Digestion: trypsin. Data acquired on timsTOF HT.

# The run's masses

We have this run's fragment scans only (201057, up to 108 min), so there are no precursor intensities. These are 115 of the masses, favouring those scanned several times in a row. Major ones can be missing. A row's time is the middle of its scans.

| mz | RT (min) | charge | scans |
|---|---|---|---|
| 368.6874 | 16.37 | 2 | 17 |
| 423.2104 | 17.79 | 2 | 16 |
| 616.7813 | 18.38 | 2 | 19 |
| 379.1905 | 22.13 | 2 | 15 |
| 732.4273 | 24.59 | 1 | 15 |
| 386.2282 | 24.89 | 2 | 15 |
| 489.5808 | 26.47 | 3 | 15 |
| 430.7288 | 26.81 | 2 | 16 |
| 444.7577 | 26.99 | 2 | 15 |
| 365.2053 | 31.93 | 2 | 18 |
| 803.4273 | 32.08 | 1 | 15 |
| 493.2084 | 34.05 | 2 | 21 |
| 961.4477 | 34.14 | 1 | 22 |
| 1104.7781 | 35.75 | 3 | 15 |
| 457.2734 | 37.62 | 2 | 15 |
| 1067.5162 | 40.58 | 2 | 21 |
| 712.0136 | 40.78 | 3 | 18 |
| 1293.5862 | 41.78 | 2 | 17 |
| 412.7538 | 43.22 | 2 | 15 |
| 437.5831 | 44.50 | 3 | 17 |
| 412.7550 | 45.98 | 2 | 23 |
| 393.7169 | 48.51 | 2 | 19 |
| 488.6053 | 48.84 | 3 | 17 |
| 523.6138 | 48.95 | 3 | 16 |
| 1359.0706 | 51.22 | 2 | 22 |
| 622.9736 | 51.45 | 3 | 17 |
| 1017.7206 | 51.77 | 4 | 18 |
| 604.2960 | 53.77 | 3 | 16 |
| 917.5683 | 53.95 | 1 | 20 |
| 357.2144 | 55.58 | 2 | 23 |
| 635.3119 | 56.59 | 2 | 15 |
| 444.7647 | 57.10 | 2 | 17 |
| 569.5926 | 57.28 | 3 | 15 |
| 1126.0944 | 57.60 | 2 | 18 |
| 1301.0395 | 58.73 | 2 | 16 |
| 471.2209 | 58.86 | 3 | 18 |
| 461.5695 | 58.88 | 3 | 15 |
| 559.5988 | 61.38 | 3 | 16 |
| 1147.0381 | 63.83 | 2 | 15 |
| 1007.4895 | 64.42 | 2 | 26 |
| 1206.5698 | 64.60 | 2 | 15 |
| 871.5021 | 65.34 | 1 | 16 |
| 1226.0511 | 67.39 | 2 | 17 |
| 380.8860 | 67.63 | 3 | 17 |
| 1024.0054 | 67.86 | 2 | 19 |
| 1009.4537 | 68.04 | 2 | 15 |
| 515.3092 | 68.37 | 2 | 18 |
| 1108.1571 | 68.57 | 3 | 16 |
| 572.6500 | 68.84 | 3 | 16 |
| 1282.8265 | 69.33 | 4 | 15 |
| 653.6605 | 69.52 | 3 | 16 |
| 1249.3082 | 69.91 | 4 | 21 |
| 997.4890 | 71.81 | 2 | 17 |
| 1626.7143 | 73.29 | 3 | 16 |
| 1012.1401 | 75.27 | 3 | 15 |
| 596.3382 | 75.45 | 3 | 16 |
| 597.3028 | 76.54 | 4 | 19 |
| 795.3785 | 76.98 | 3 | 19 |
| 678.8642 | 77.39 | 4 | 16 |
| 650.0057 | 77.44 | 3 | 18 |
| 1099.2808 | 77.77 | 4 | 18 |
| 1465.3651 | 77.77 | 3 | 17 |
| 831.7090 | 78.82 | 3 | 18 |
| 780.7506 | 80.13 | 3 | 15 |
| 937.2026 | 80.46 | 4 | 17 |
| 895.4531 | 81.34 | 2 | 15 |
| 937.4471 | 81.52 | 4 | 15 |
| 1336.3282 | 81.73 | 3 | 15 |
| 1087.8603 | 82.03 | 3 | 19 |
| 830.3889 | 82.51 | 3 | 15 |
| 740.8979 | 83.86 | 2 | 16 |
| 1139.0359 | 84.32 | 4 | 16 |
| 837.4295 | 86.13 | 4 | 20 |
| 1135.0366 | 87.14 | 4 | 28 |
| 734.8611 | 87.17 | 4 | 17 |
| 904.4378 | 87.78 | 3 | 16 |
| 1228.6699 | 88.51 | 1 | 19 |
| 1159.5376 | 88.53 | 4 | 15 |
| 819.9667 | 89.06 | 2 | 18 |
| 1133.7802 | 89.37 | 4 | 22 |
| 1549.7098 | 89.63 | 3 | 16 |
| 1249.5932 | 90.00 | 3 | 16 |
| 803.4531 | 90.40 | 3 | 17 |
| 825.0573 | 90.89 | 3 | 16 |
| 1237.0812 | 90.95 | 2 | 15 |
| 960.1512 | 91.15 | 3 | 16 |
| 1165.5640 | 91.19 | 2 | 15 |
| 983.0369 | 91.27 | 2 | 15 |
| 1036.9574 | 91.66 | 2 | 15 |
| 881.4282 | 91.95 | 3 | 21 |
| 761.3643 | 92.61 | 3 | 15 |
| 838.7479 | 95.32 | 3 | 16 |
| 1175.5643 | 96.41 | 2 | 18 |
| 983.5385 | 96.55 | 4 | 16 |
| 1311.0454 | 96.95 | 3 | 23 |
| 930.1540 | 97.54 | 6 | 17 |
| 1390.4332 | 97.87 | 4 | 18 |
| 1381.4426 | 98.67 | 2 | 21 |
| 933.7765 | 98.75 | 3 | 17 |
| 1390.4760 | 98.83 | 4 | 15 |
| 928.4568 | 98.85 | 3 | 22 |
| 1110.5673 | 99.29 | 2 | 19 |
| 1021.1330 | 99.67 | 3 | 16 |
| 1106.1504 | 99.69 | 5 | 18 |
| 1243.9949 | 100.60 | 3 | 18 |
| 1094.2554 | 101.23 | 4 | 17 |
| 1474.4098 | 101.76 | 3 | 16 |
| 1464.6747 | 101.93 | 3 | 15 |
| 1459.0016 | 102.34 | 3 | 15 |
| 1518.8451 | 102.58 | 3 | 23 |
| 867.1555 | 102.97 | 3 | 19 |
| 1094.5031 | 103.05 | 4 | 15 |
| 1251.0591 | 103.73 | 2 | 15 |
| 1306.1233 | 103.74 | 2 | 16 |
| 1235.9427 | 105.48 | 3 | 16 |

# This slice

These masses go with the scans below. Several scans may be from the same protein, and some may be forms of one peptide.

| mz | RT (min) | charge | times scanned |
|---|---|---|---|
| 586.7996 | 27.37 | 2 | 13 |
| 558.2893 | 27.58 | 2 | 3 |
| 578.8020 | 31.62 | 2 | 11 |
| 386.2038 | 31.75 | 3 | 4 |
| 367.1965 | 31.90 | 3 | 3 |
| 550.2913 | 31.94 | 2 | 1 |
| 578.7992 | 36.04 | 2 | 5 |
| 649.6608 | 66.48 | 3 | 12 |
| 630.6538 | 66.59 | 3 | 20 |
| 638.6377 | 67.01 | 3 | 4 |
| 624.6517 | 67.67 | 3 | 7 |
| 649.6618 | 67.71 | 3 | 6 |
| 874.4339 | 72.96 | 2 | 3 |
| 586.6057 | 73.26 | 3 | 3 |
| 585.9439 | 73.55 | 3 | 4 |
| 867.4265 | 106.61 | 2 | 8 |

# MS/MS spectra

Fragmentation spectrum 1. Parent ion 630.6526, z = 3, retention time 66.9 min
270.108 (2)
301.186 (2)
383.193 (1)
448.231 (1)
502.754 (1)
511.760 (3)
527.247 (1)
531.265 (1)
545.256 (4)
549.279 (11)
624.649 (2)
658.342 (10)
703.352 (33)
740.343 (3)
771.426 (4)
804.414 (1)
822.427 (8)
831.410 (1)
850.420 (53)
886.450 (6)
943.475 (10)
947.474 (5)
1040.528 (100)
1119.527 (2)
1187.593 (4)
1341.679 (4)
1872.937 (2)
Fragment annotation: 301.186 -> y3 +GPK | 545.256 -> y5 +ED | 658.342 -> y6 +I | 771.426 -> y7 +L | 886.450 -> y8 +D | 943.475 -> y9 +G | 1040.528 -> y10 +P | 1187.593 -> y11 +F | 1341.679 -> y13 +PG | 448.231 -> b3 +RQY | 549.279 -> b4 +T | 703.352 -> b6 +PG | 850.420 -> b7 +F | 947.474 -> b8 +P | 502.754 -> b9^2+ +G | 1119.527 -> b10 +D | 527.247 -> y5-H2O | 511.760 -> y10-H2O^2+ | 531.265 -> b4-H2O | 822.427 -> a7 | 624.649 -> precursor-H2O^3+ | 270.108 -> int. PGD | 383.193 -> int. PGDL
Peptide call: RQYTPGFPGDLIEDGPK, near certain, 99%
Protein: Virion protein (A0A6M4B7P5, Pseudomonas phage Epa15)

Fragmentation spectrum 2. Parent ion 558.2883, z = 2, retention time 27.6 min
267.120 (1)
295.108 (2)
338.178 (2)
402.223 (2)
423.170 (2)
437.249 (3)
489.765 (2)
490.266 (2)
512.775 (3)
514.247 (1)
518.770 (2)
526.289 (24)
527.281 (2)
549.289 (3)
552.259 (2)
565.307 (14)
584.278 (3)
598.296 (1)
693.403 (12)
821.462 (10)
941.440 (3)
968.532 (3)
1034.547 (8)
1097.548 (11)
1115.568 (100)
Fragment annotation: 338.178 -> y2 +YR | 437.249 -> y3 +V | 565.307 -> y4 +Q | 693.403 -> y5 +K | 821.462 -> y6 +Q | 968.532 -> y7 +F | 295.108 -> b2 +M[+15.9949]F | 423.170 -> b3 +Q | 941.440 -> b7 | 267.120 -> a2 | 526.289 -> precursor-CH4SO^2+ | 549.289 -> precursor-H2O^2+ | 1115.568 -> precursor
Peptide call: M[+15.9949]FQKQVYR, near certain, 99%
Protein: Virion protein (A0A6M4B7P5, Pseudomonas phage Epa15)

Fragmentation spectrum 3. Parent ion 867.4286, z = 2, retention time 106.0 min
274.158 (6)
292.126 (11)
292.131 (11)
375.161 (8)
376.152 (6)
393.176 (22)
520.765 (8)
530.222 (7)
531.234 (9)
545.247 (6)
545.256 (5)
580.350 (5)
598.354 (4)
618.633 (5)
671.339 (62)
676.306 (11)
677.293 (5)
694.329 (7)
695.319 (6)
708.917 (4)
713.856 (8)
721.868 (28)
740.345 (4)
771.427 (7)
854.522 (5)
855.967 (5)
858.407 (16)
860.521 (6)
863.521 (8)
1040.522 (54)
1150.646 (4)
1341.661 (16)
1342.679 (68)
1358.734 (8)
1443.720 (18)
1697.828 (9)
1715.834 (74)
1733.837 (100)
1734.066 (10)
Compared with scan 1, the neutral mass is about 156.09 Da lighter. Shared peaks include that scan's y5, y7, y10 and y13. Moved by the same mass: scan 1's b3 to 292.131 (b2 here), b4 to 393.176 (b3 here), b7 to 694.329 (b6 here).
Fragment annotation: 545.256 -> y5 | 771.427 -> y7 +LI | 1040.522 -> y10 +PGD | 520.765 -> y10^2+ | 1341.661 -> y13 +PGF | 671.339 -> y13^2+ | 721.868 -> y14^2+ +T | 292.131 -> b2 +QY | 393.176 -> b3 +T | 694.329 -> b6 +PGF | 375.161 -> b3-H2O | 376.152 -> b3-NH3 | 530.222 -> b5-NH3 | 676.306 -> b6-H2O | 677.293 -> b6-NH3 | 858.407 -> precursor-H2O^2+ | 1733.837 -> precursor
Peptide call: QYTPGFPGDLIEDGPK, very likely, 90%
Protein: Virion protein (A0A6M4B7P5, Pseudomonas phage Epa15)

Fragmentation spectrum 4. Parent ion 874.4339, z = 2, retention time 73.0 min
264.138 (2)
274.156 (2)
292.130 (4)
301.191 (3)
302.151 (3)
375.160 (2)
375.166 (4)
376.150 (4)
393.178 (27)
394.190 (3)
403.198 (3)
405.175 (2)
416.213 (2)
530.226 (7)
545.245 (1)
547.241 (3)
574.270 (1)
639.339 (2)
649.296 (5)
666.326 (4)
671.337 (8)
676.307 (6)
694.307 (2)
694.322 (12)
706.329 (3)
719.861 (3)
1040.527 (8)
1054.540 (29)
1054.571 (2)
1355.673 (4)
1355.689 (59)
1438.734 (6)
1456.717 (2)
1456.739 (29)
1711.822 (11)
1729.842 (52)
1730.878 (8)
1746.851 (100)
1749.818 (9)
Fragment annotation: no ion series assigned
Peptide call: unknown

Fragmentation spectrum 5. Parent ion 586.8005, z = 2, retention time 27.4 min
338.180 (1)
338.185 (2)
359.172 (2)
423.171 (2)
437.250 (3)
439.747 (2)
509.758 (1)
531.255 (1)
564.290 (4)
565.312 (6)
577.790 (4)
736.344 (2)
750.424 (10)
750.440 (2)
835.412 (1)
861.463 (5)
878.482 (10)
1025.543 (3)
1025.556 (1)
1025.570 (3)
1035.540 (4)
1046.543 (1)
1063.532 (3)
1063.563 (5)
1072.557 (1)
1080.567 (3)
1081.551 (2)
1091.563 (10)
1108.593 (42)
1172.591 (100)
Compared with scan 2, this peptide measures about 57.02 Da heavier. Shared peaks include that scan's b3, y2, y3 and y4. Shifted by that mass: scan 2's y5 to 750.424, y6 to 878.482, y7 to 1025.556.
Fragment annotation: 338.180 -> y2 +YR | 437.250 -> y3 +V | 565.312 -> y4 +Q | 750.424 -> y5 +K[+57.0215] | 878.482 -> y6 +Q | 439.747 -> y6^2+ | 1025.556 -> y7 +F | 423.171 -> b3 +M[+15.9949]FQ | 736.344 -> b5 +K[+57.0215]Q | 835.412 -> b6 +V | 861.463 -> y6-NH3 | 359.172 -> b3-CH4SO | 577.790 -> precursor-H2O^2+ | 1172.591 -> precursor
Peptide call: M[+15.9949]FQK[+57.0215]QVYR, very likely, 90%
Protein: Virion protein (A0A6M4B7P5, Pseudomonas phage Epa15)

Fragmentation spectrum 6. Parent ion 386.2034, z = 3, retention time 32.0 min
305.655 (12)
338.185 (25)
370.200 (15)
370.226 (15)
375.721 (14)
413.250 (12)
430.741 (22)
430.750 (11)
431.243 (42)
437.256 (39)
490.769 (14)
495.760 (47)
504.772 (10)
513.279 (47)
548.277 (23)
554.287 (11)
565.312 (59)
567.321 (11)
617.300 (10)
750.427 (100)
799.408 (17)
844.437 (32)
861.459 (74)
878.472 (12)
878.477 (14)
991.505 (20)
Relative to scan 5, the neutral mass is about 16.00 Da lighter. The peaks in common include scan 5's y2, y3, y4, y5 and y6.
Fragment annotation: 338.185 -> y2 +YR | 437.256 -> y3 +V | 565.312 -> y4 +Q | 750.427 -> y5 +K[+57.0215] | 375.721 -> y5^2+ | 878.477 -> y6 +Q | 513.279 -> y7^2+ +F | 548.277 -> y4-NH3 | 861.459 -> y6-NH3 | 504.772 -> y7-NH3^2+ | 413.250 -> int. K[+57.0215]QV
Peptide call: MFQK[+57.0215]QVYR, very likely, 90%
Protein: Virion protein (A0A6M4B7P5, Pseudomonas phage Epa15)

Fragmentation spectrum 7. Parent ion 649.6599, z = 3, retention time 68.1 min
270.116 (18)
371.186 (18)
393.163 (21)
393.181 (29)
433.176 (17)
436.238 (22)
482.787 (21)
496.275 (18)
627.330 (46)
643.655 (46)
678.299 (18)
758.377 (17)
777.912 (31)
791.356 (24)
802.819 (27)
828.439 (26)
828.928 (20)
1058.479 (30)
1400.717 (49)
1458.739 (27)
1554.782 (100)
Fragment annotation: 758.377 -> y6 | 436.238 -> y7^2+ +I | 627.330 -> y11^2+ | 1400.717 -> y12 +F | 1554.782 -> y14 +PG | 777.912 -> y14^2+ | 828.439 -> y15^2+ +T | 393.181 -> b3 +QYT | 371.186 -> y6-NH3^2+ | 1058.479 -> b10-H2O | 643.655 -> precursor-H2O^3+ | 496.275 -> int. PGDLI
Peptide call: QYTPGFPGDLIEDGPK[+57.0215]R, long shot, 35%; alternatively other, likely, 65%
Protein: Virion protein (A0A6M4B7P5, Pseudomonas phage Epa15), if the peptide is right

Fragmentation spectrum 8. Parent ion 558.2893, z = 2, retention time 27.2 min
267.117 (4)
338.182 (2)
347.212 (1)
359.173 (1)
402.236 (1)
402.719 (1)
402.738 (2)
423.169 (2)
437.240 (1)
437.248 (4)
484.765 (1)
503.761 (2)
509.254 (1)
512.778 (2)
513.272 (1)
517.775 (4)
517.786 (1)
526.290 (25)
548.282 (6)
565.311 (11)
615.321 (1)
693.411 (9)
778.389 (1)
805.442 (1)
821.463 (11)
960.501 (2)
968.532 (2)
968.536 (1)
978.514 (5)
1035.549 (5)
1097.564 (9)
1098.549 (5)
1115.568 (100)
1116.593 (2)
The same precursor as scan 2 and at about the same time. The peaks in common include scan 2's b3, y2, y3, y4, y5, y6 and y7.
Fragment annotation: 338.182 -> y2 +YR | 437.248 -> y3 +V | 565.311 -> y4 +Q | 693.411 -> y5 +K | 347.212 -> y5^2+ | 821.463 -> y6 +Q | 968.532 -> y7 +F | 484.765 -> y7^2+ | 423.169 -> b3 +M[+15.9949]FQ | 778.389 -> b6 +KQV | 548.282 -> y4-NH3 | 402.719 -> y6-NH3^2+ | 359.173 -> b3-CH4SO | 615.321 -> b5-CH4SO | 267.117 -> a2 | 526.290 -> precursor-CH4SO^2+ | 1115.568 -> precursor
Peptide call: M[+15.9949]FQKQVYR, near certain, 99%
Protein: Virion protein (A0A6M4B7P5, Pseudomonas phage Epa15)

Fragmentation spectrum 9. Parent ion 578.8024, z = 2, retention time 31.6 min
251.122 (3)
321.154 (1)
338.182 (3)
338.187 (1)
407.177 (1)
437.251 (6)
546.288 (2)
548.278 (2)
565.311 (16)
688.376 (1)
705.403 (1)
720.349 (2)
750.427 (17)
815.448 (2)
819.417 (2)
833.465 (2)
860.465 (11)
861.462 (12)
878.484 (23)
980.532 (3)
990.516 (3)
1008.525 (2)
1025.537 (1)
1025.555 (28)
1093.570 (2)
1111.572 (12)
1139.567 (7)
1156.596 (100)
The same neutral mass as scan 6, in a different charge state and at about the same time. Shared peaks include that scan's y2, y3, y4, y5 and y6.
Fragment annotation: 338.182 -> y2 +YR | 437.251 -> y3 +V | 565.311 -> y4 +Q | 750.427 -> y5 +K[+57.0215] | 878.484 -> y6 +Q | 1025.555 -> y7 +F | 407.177 -> b3 +MFQ | 720.349 -> b5 +K[+57.0215]Q | 819.417 -> b6 +V | 321.154 -> y2-NH3 | 548.278 -> y4-NH3 | 861.462 -> y6-NH3 | 1008.525 -> y7-NH3 | 251.122 -> a2 | 1156.596 -> precursor
Peptide call: MFQK[+57.0215]QVYR, very likely, 90%
Protein: Virion protein (A0A6M4B7P5, Pseudomonas phage Epa15)

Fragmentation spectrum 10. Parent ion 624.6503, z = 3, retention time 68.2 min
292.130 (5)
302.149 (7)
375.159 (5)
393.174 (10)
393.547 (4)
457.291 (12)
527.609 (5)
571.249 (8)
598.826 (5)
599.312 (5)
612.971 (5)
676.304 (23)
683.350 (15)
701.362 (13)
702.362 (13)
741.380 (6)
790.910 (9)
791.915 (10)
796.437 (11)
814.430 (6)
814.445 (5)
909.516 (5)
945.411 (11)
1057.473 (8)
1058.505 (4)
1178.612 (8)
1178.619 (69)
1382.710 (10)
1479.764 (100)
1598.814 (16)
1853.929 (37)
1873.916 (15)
Fragment annotation: no ion series assigned
Peptide call: no reliable match

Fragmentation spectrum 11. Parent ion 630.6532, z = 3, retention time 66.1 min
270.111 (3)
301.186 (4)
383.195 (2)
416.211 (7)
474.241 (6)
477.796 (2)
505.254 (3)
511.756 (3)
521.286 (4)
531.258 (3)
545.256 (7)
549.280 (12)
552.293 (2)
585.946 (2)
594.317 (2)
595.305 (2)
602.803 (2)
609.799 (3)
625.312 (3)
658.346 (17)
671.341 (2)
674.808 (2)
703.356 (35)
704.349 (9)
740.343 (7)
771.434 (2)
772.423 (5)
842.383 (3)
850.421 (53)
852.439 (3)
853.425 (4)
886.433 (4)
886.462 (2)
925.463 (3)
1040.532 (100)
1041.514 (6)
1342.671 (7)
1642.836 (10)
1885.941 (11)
The same precursor as scan 1. Shared peaks include scan 1's b6, b7, y3, y5, y6, y7, y8 and y10.
Fragment annotation: 301.186 -> y3 +GPK | 416.211 -> y4 +D | 545.256 -> y5 +E | 658.346 -> y6 +I | 771.434 -> y7 +L | 886.462 -> y8 +D | 1040.532 -> y10 +PG | 671.341 -> y13^2+ +PGF | 549.280 -> b4 | 703.356 -> b6 +PG | 850.421 -> b7 +F | 474.241 -> b8^2+ +P | 925.463 -> y9-H2O | 511.756 -> y10-H2O^2+ | 531.258 -> b4-H2O | 521.286 -> a4 | 270.111 -> int. PGD | 383.195 -> int. PGDL
Peptide call: RQYTPGFPGDLIEDGPK, near certain, 99%
Protein: Virion protein (A0A6M4B7P5, Pseudomonas phage Epa15)

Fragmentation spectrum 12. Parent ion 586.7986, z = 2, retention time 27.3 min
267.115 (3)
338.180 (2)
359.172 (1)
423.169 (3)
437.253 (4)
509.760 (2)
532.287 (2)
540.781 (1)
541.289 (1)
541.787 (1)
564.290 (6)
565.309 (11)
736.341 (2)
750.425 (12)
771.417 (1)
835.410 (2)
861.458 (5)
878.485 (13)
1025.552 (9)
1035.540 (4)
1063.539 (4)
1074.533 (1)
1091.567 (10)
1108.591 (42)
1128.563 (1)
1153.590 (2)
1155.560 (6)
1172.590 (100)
Same precursor as scan 5 and at about the same time. The peaks in common include that scan's b5, b6, y2, y3, y4, y5, y6 and y7.
Fragment annotation: 338.180 -> y2 +YR | 437.253 -> y3 +V | 565.309 -> y4 +Q | 750.425 -> y5 +K[+57.0215] | 878.485 -> y6 +Q | 1025.552 -> y7 +F | 423.169 -> b3 +M[+15.9949]FQ | 736.341 -> b5 +K[+57.0215]Q | 835.410 -> b6 +V | 861.458 -> y6-NH3 | 359.172 -> b3-CH4SO | 771.417 -> b6-CH4SO | 267.115 -> a2 | 1172.590 -> precursor
Peptide call: M[+15.9949]FQK[+57.0215]QVYR, very likely, 90%
Protein: Virion protein (A0A6M4B7P5, Pseudomonas phage Epa15)

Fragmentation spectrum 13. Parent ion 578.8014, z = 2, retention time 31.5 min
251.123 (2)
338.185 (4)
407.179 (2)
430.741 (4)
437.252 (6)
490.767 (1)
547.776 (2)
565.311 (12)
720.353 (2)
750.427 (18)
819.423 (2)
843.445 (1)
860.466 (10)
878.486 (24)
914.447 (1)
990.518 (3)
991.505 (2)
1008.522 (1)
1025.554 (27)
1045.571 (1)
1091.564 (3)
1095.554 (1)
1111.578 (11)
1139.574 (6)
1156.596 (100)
The same neutral mass as scan 6, at another charge and at about the same time. The peaks in common include that scan's y2, y3, y4, y5 and y6.
Fragment annotation: 338.185 -> y2 +YR | 437.252 -> y3 +V | 565.311 -> y4 +Q | 750.427 -> y5 +K[+57.0215] | 878.486 -> y6 +Q | 1025.554 -> y7 +F | 407.179 -> b3 +MFQ | 720.353 -> b5 +K[+57.0215]Q | 819.423 -> b6 +V | 1008.522 -> y7-NH3 | 251.123 -> a2 | 1156.596 -> precursor
Peptide call: MFQK[+57.0215]QVYR, very likely, 90%
Protein: Virion protein (A0A6M4B7P5, Pseudomonas phage Epa15)

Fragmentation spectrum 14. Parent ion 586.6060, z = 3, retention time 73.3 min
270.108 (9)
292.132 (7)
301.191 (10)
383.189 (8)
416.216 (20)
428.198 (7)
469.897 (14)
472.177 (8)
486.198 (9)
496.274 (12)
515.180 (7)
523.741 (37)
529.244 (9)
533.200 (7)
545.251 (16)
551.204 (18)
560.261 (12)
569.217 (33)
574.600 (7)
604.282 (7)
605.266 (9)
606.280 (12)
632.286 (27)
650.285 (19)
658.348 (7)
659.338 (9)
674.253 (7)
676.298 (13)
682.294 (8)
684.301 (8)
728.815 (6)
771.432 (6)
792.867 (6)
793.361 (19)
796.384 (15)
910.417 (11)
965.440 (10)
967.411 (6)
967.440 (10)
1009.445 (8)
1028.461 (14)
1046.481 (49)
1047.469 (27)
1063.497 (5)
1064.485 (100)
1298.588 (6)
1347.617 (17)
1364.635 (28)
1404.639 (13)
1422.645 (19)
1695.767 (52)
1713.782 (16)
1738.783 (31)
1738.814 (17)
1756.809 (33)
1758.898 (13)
Compared with scan 3, the neutral mass is about 23.95 Da heavier. Recurring here: that scan's b2, y5 and y7. Shifted by that mass: that scan's y10 to 1064.485.
Fragment annotation: 301.191 -> y3 +GPK | 416.216 -> y4 +D | 545.251 -> y5 +E | 658.348 -> y6 +I | 771.432 -> y7 +L | 910.417 -> y8 +D[+23.9581] | 967.440 -> y9 +G | 1064.485 -> y10 +P | 606.280 -> y11^2+ +F | 292.132 -> b2 +QY | 1046.481 -> y10-H2O | 1047.469 -> y10-NH3 | 523.741 -> y10-H2O^2+ | 1347.617 -> y13-H2O | 529.244 -> b5-H2O | 676.298 -> b6-H2O | 270.108 -> int. DGP
Peptide call: QYTPGFPGDLIEDGPK plus an aluminium ion in place of three protons (+23.958 Da), site not determined, very likely, 90%
Protein: Virion protein (A0A6M4B7P5, Pseudomonas phage Epa15)

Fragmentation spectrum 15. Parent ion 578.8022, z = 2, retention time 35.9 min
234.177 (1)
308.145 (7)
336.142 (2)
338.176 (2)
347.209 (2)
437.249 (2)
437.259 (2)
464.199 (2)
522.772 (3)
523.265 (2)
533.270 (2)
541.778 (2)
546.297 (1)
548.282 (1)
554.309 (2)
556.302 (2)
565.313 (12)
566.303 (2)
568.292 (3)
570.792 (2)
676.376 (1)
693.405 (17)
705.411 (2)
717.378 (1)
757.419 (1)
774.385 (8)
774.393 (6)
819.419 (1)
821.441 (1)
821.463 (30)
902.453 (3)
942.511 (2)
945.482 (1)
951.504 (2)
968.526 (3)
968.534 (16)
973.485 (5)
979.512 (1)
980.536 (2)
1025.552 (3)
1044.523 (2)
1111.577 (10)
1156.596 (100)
The same precursor as scan 9, but 4 min later. A modification may sit on another residue here, which would move the fragments between the two sites. The peaks in common include that scan's b6, y2, y3 and y4.
Fragment annotation: 338.176 -> y2 +YR | 437.249 -> y3 +V | 565.313 -> y4 +Q | 693.405 -> y5 +K | 347.209 -> y5^2+ | 821.463 -> y6 +Q | 968.534 -> y7 +F | 336.142 -> b2 +[+57.0215]-MF | 464.199 -> b3 +Q | 819.419 -> b6 +KQV | 548.282 -> y4-NH3 | 676.376 -> y5-NH3 | 951.504 -> y7-NH3 | 308.145 -> a2 | 1156.596 -> precursor
Peptide call: [+57.0215]-MFQKQVYR, toss-up, 60%; alternatively M[+57.0215]FQKQVYR, long shot, 15%; alternatively other, long shot, 25%
These differ only in where the modification sits.
Protein: Virion protein (A0A6M4B7P5, Pseudomonas phage Epa15), if the peptide is right

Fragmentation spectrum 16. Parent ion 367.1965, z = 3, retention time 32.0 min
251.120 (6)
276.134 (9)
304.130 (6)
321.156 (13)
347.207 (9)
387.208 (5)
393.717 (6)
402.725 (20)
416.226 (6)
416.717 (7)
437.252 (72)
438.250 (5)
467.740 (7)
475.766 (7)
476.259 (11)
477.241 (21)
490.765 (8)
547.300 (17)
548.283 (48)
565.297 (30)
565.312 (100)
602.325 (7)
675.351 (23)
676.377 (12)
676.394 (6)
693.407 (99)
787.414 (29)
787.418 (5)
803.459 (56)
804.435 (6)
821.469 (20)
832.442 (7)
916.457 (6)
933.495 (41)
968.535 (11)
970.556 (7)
Relative to scan 13, this peptide measures about 57.02 Da lighter. Recurring here: scan 13's y3 and y4. Moved by the same mass: that scan's y5 to 693.407, y6 to 821.469, y7 to 968.535.
Fragment annotation: 437.252 -> y3 +VYR | 565.312 -> y4 +Q | 693.407 -> y5 +K | 347.207 -> y5^2+ | 821.469 -> y6 +Q | 968.535 -> y7 +F | 321.156 -> y2-NH3 | 547.300 -> y4-H2O | 548.283 -> y4-NH3 | 676.377 -> y5-NH3 | 804.435 -> y6-NH3 | 402.725 -> y6-NH3^2+ | 476.259 -> y7-NH3^2+ | 251.120 -> a2 | 276.134 -> int. FQ
Peptide call: MFQKQVYR, near certain, 99%
Protein: Virion protein (A0A6M4B7P5, Pseudomonas phage Epa15)

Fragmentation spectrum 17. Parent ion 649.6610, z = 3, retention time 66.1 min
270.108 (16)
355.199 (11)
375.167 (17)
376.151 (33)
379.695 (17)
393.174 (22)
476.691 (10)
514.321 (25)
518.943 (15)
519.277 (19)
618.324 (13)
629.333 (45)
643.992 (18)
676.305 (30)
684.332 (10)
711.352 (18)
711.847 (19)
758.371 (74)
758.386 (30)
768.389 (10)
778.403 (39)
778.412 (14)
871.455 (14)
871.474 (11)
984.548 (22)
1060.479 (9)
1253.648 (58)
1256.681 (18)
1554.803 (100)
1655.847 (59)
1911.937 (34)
Fragment annotation: 629.333 -> y5 | 758.386 -> y6 +E | 379.695 -> y6^2+ | 871.455 -> y7 +I | 984.548 -> y8 +L | 1253.648 -> y11 +PGD | 1554.803 -> y14 +PGF | 1655.847 -> y15 +T | 393.174 -> b3 +QYT | 618.324 -> y11-H2O^2+ | 375.167 -> b3-H2O | 376.151 -> b3-NH3 | 676.305 -> b6-H2O | 643.992 -> precursor-NH3^3+ | 270.108 -> int. PGD
Peptide call: QYTPGFPGDLIEDGPK[+57.0215]R, long shot, 35%; alternatively other, likely, 65%
Protein: Virion protein (A0A6M4B7P5, Pseudomonas phage Epa15), if the peptide is right

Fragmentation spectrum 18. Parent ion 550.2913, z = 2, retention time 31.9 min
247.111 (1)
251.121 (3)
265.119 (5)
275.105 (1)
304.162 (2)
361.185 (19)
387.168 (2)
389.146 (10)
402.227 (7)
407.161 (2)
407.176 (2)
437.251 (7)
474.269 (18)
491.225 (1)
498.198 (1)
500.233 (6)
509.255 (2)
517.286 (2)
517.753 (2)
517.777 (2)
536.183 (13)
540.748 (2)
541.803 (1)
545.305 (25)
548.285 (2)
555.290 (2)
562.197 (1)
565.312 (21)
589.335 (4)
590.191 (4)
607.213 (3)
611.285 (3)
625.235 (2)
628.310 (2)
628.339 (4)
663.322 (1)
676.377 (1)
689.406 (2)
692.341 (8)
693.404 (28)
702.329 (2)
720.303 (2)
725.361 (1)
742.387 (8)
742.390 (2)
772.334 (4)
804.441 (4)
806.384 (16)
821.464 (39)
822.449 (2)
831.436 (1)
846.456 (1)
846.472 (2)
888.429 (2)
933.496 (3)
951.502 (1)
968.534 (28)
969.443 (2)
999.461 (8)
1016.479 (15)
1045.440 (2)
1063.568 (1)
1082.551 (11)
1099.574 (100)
The same neutral mass as scan 16, in a different charge state and at about the same time. Shared peaks include scan 16's y3, y4, y5, y6 and y7.
Fragment annotation: 437.251 -> y3 +VYR | 565.312 -> y4 +Q | 693.404 -> y5 +K | 821.464 -> y6 +Q | 968.534 -> y7 +F | 407.176 -> b3 +MFQ | 548.285 -> y4-NH3 | 676.377 -> y5-NH3 | 804.441 -> y6-NH3 | 951.502 -> y7-NH3 | 251.121 -> a2 | 1099.574 -> precursor
Peptide call: MFQKQVYR, near certain, 99%
Protein: Virion protein (A0A6M4B7P5, Pseudomonas phage Epa15)
Likely interfering peptide: EYNM[+15.9949]ALGER (2+), giving 304.162 -> y2 | 361.185 -> y3 | 474.269 -> y4 | 545.305 -> y5 | 625.235 -> b5 | 692.341 -> y6 | 806.384 -> y7 | 969.443 -> y8

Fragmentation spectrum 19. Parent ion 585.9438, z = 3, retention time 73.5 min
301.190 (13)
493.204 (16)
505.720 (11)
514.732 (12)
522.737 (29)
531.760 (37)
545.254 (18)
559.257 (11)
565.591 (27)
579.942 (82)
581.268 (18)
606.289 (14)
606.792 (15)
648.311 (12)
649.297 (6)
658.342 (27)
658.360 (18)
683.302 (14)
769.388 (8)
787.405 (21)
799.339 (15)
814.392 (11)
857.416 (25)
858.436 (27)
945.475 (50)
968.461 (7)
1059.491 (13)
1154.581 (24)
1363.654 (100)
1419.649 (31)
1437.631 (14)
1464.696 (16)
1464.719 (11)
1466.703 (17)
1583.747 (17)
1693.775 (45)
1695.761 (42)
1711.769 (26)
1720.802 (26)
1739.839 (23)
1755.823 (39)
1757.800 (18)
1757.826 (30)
Fragment annotation: 301.190 -> y3 +GPK | 545.254 -> y5 +ED | 658.342 -> y6 +I | 531.760 -> y10^2+ | 1363.654 -> y13 +PGF | 1464.696 -> y14 +T | 814.392 -> y15^2+ +Y | 1437.631 -> b13-H2O | 579.942 -> precursor-H2O^3+ | 1755.823 -> precursor
Peptide call: QYTPGFPGDLIEDGPK with a sodium ion in place of a proton (+21.982 Da); the site is not settled, toss-up, 40%; alternatively other, toss-up, 60%
Protein: Virion protein (A0A6M4B7P5, Pseudomonas phage Epa15), if the peptide is right

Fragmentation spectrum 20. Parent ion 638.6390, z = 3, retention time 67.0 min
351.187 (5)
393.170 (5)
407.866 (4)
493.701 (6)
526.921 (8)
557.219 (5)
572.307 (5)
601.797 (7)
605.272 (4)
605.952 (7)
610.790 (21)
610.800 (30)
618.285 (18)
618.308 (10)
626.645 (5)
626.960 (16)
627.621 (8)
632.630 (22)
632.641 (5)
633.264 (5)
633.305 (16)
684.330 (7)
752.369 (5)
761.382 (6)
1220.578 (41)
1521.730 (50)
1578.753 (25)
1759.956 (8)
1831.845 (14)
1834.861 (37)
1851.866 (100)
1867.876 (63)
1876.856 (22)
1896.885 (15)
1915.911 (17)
Fragment annotation: 572.307 -> y5 | 351.187 -> y6^2+ +E | 1220.578 -> y11 | 610.800 -> y11^2+ | 684.330 -> y12^2+ +F | 1521.730 -> y14 +PG | 761.382 -> y14^2+ | 393.170 -> b3 +QYT | 601.797 -> y11-H2O^2+ | 752.369 -> y14-H2O^2+ | 632.630 -> precursor-H2O^3+
Peptide call: QYTPGFPGDLIEDGPKR with an aluminium ion in place of three protons (+23.958 Da) (unlocalised), toss-up, 40%; alternatively other, toss-up, 60%
Protein: Virion protein (A0A6M4B7P5, Pseudomonas phage Epa15), if the peptide is right

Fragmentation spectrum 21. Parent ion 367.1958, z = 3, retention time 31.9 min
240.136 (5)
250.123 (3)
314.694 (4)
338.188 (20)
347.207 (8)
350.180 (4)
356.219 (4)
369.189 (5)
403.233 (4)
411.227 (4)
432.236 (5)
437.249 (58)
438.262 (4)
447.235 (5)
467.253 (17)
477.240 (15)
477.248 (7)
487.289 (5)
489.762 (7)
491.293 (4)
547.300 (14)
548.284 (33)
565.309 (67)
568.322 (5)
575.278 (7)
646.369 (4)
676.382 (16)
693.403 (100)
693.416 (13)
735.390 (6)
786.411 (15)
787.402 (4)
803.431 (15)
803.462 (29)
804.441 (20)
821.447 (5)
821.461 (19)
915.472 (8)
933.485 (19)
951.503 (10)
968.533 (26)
The same precursor as scan 16 and at about the same time. Shared peaks include scan 16's y3, y4, y5, y5^2+, y6 and y7.
Fragment annotation: 338.188 -> y2 +YR | 437.249 -> y3 +V | 565.309 -> y4 +Q | 693.403 -> y5 +K | 347.207 -> y5^2+ | 821.461 -> y6 +Q | 968.533 -> y7 +F | 547.300 -> y4-H2O | 548.284 -> y4-NH3 | 676.382 -> y5-NH3 | 804.441 -> y6-NH3 | 951.503 -> y7-NH3
Peptide call: MFQKQVYR, near certain, 99%
Protein: Virion protein (A0A6M4B7P5, Pseudomonas phage Epa15)

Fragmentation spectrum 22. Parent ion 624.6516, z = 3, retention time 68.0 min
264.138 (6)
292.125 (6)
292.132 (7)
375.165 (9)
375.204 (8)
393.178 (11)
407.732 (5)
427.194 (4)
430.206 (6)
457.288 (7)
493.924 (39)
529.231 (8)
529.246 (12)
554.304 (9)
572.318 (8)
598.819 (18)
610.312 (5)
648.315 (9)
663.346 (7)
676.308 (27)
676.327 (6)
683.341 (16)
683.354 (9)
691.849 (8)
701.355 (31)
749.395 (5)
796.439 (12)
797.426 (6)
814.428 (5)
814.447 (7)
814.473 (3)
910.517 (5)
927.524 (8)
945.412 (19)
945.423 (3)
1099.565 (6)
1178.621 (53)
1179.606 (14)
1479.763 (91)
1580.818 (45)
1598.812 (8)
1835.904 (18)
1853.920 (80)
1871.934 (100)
Fragment annotation: 457.288 -> y4 | 572.318 -> y5 +D | 701.355 -> y6 +E | 814.447 -> y7 +I | 407.732 -> y7^2+ | 927.524 -> y8 +L | 1178.621 -> y11 +PGD[-18.0106] | 663.346 -> y12^2+ +F | 691.849 -> y13^2+ +G | 1479.763 -> y14 +P | 493.924 -> y14^3+ | 1580.818 -> y15 +T | 292.132 -> b2 +QY | 393.178 -> b3 +T | 945.412 -> b9 | 554.304 -> y5-H2O | 683.341 -> y6-H2O | 796.439 -> y7-H2O | 797.426 -> y7-NH3 | 910.517 -> y8-NH3 | 375.165 -> b3-H2O | 529.246 -> b5-H2O | 676.308 -> b6-H2O | 264.138 -> a2 | 1871.934 -> precursor
Peptide call: QYTPGFPGD[-18.0106]LIEDGPKR, toss-up, 45%; alternatively QYT[-18.0106]PGFPGDLIEDGPKR, long shot, 10%; alternatively other, toss-up, 45%
These differ only in where the modification sits.
Protein: Virion protein (A0A6M4B7P5, Pseudomonas phage Epa15), if the peptide is right

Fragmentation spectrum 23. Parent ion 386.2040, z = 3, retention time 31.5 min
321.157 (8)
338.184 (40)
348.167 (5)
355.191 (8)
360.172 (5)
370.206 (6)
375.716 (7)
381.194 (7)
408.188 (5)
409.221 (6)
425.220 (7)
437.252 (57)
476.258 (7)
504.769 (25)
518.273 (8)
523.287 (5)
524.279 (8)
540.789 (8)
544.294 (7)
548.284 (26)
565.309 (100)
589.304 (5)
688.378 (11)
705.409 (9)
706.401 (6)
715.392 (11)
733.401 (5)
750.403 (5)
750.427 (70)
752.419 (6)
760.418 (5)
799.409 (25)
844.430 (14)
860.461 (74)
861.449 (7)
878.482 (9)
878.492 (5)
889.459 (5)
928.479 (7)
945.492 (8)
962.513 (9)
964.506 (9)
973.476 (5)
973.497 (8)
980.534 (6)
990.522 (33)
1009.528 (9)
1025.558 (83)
The same neutral mass as scan 9, in a different charge state and at about the same time. Recurring here: that scan's y2, y3, y4, y5, y6 and y7.
Fragment annotation: 338.184 -> y2 +YR | 437.252 -> y3 +V | 565.309 -> y4 +Q | 750.427 -> y5 +K[+57.0215] | 375.716 -> y5^2+ | 878.482 -> y6 +Q | 1025.558 -> y7 +F | 321.157 -> y2-NH3 | 548.284 -> y4-NH3 | 733.401 -> y5-NH3 | 861.449 -> y6-NH3 | 504.769 -> y7-NH3^2+
Peptide call: MFQK[+57.0215]QVYR, very likely, 90%
Protein: Virion protein (A0A6M4B7P5, Pseudomonas phage Epa15)

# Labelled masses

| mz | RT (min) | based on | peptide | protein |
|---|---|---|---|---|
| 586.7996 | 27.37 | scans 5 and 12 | M[+15.9949]FQK[+57.0215]QVYR | Virion protein (A0A6M4B7P5) |
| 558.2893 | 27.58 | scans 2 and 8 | M[+15.9949]FQKQVYR | Virion protein (A0A6M4B7P5) |
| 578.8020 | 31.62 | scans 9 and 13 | MFQK[+57.0215]QVYR | Virion protein (A0A6M4B7P5) |
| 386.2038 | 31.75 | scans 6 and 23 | MFQK[+57.0215]QVYR | Virion protein (A0A6M4B7P5) |
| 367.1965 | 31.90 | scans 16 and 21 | MFQKQVYR | Virion protein (A0A6M4B7P5) |
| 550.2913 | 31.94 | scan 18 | MFQKQVYR | Virion protein (A0A6M4B7P5) |
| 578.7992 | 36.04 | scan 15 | [+57.0215]-MFQKQVYR (uncertain) | Virion protein (A0A6M4B7P5), if the peptide is right |
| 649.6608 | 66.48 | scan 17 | QYTPGFPGDLIEDGPK[+57.0215]R (only a guess) | Virion protein (A0A6M4B7P5), if the peptide is right |
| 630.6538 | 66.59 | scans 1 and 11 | RQYTPGFPGDLIEDGPK | Virion protein (A0A6M4B7P5) |
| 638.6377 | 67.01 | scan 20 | QYTPGFPGDLIEDGPKR with an aluminium ion in place of three protons (+23.958 Da) (unlocalised) (only a guess) | Virion protein (A0A6M4B7P5), if the peptide is right |
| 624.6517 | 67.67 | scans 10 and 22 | QYTPGFPGD[-18.0106]LIEDGPKR (only a guess) | Virion protein (A0A6M4B7P5), if the peptide is right |
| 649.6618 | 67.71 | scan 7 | QYTPGFPGDLIEDGPK[+57.0215]R (only a guess) | Virion protein (A0A6M4B7P5), if the peptide is right |
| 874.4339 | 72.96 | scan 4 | unassigned | - |
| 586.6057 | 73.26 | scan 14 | QYTPGFPGDLIEDGPK with an aluminium ion in place of three protons (+23.958 Da); the site is not settled | Virion protein (A0A6M4B7P5) |
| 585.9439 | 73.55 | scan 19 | QYTPGFPGDLIEDGPK, carrying a sodium ion in place of a proton (+21.982 Da) at an undetermined site (only a guess) | Virion protein (A0A6M4B7P5), if the peptide is right |
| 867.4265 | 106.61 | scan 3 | QYTPGFPGDLIEDGPK | Virion protein (A0A6M4B7P5) |

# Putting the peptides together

- Scans 1, 2, 3, 5, 6, 8, 9, 11, 12, 13, 14, 16, 18, 21 and 23: 3 peptides of Virion protein (A0A6M4B7P5, Pseudomonas phage Epa15). These scans cover residues 1-24 of its 211 residues. Scans 7, 15, 17, 19, 20 and 22 may belong here too.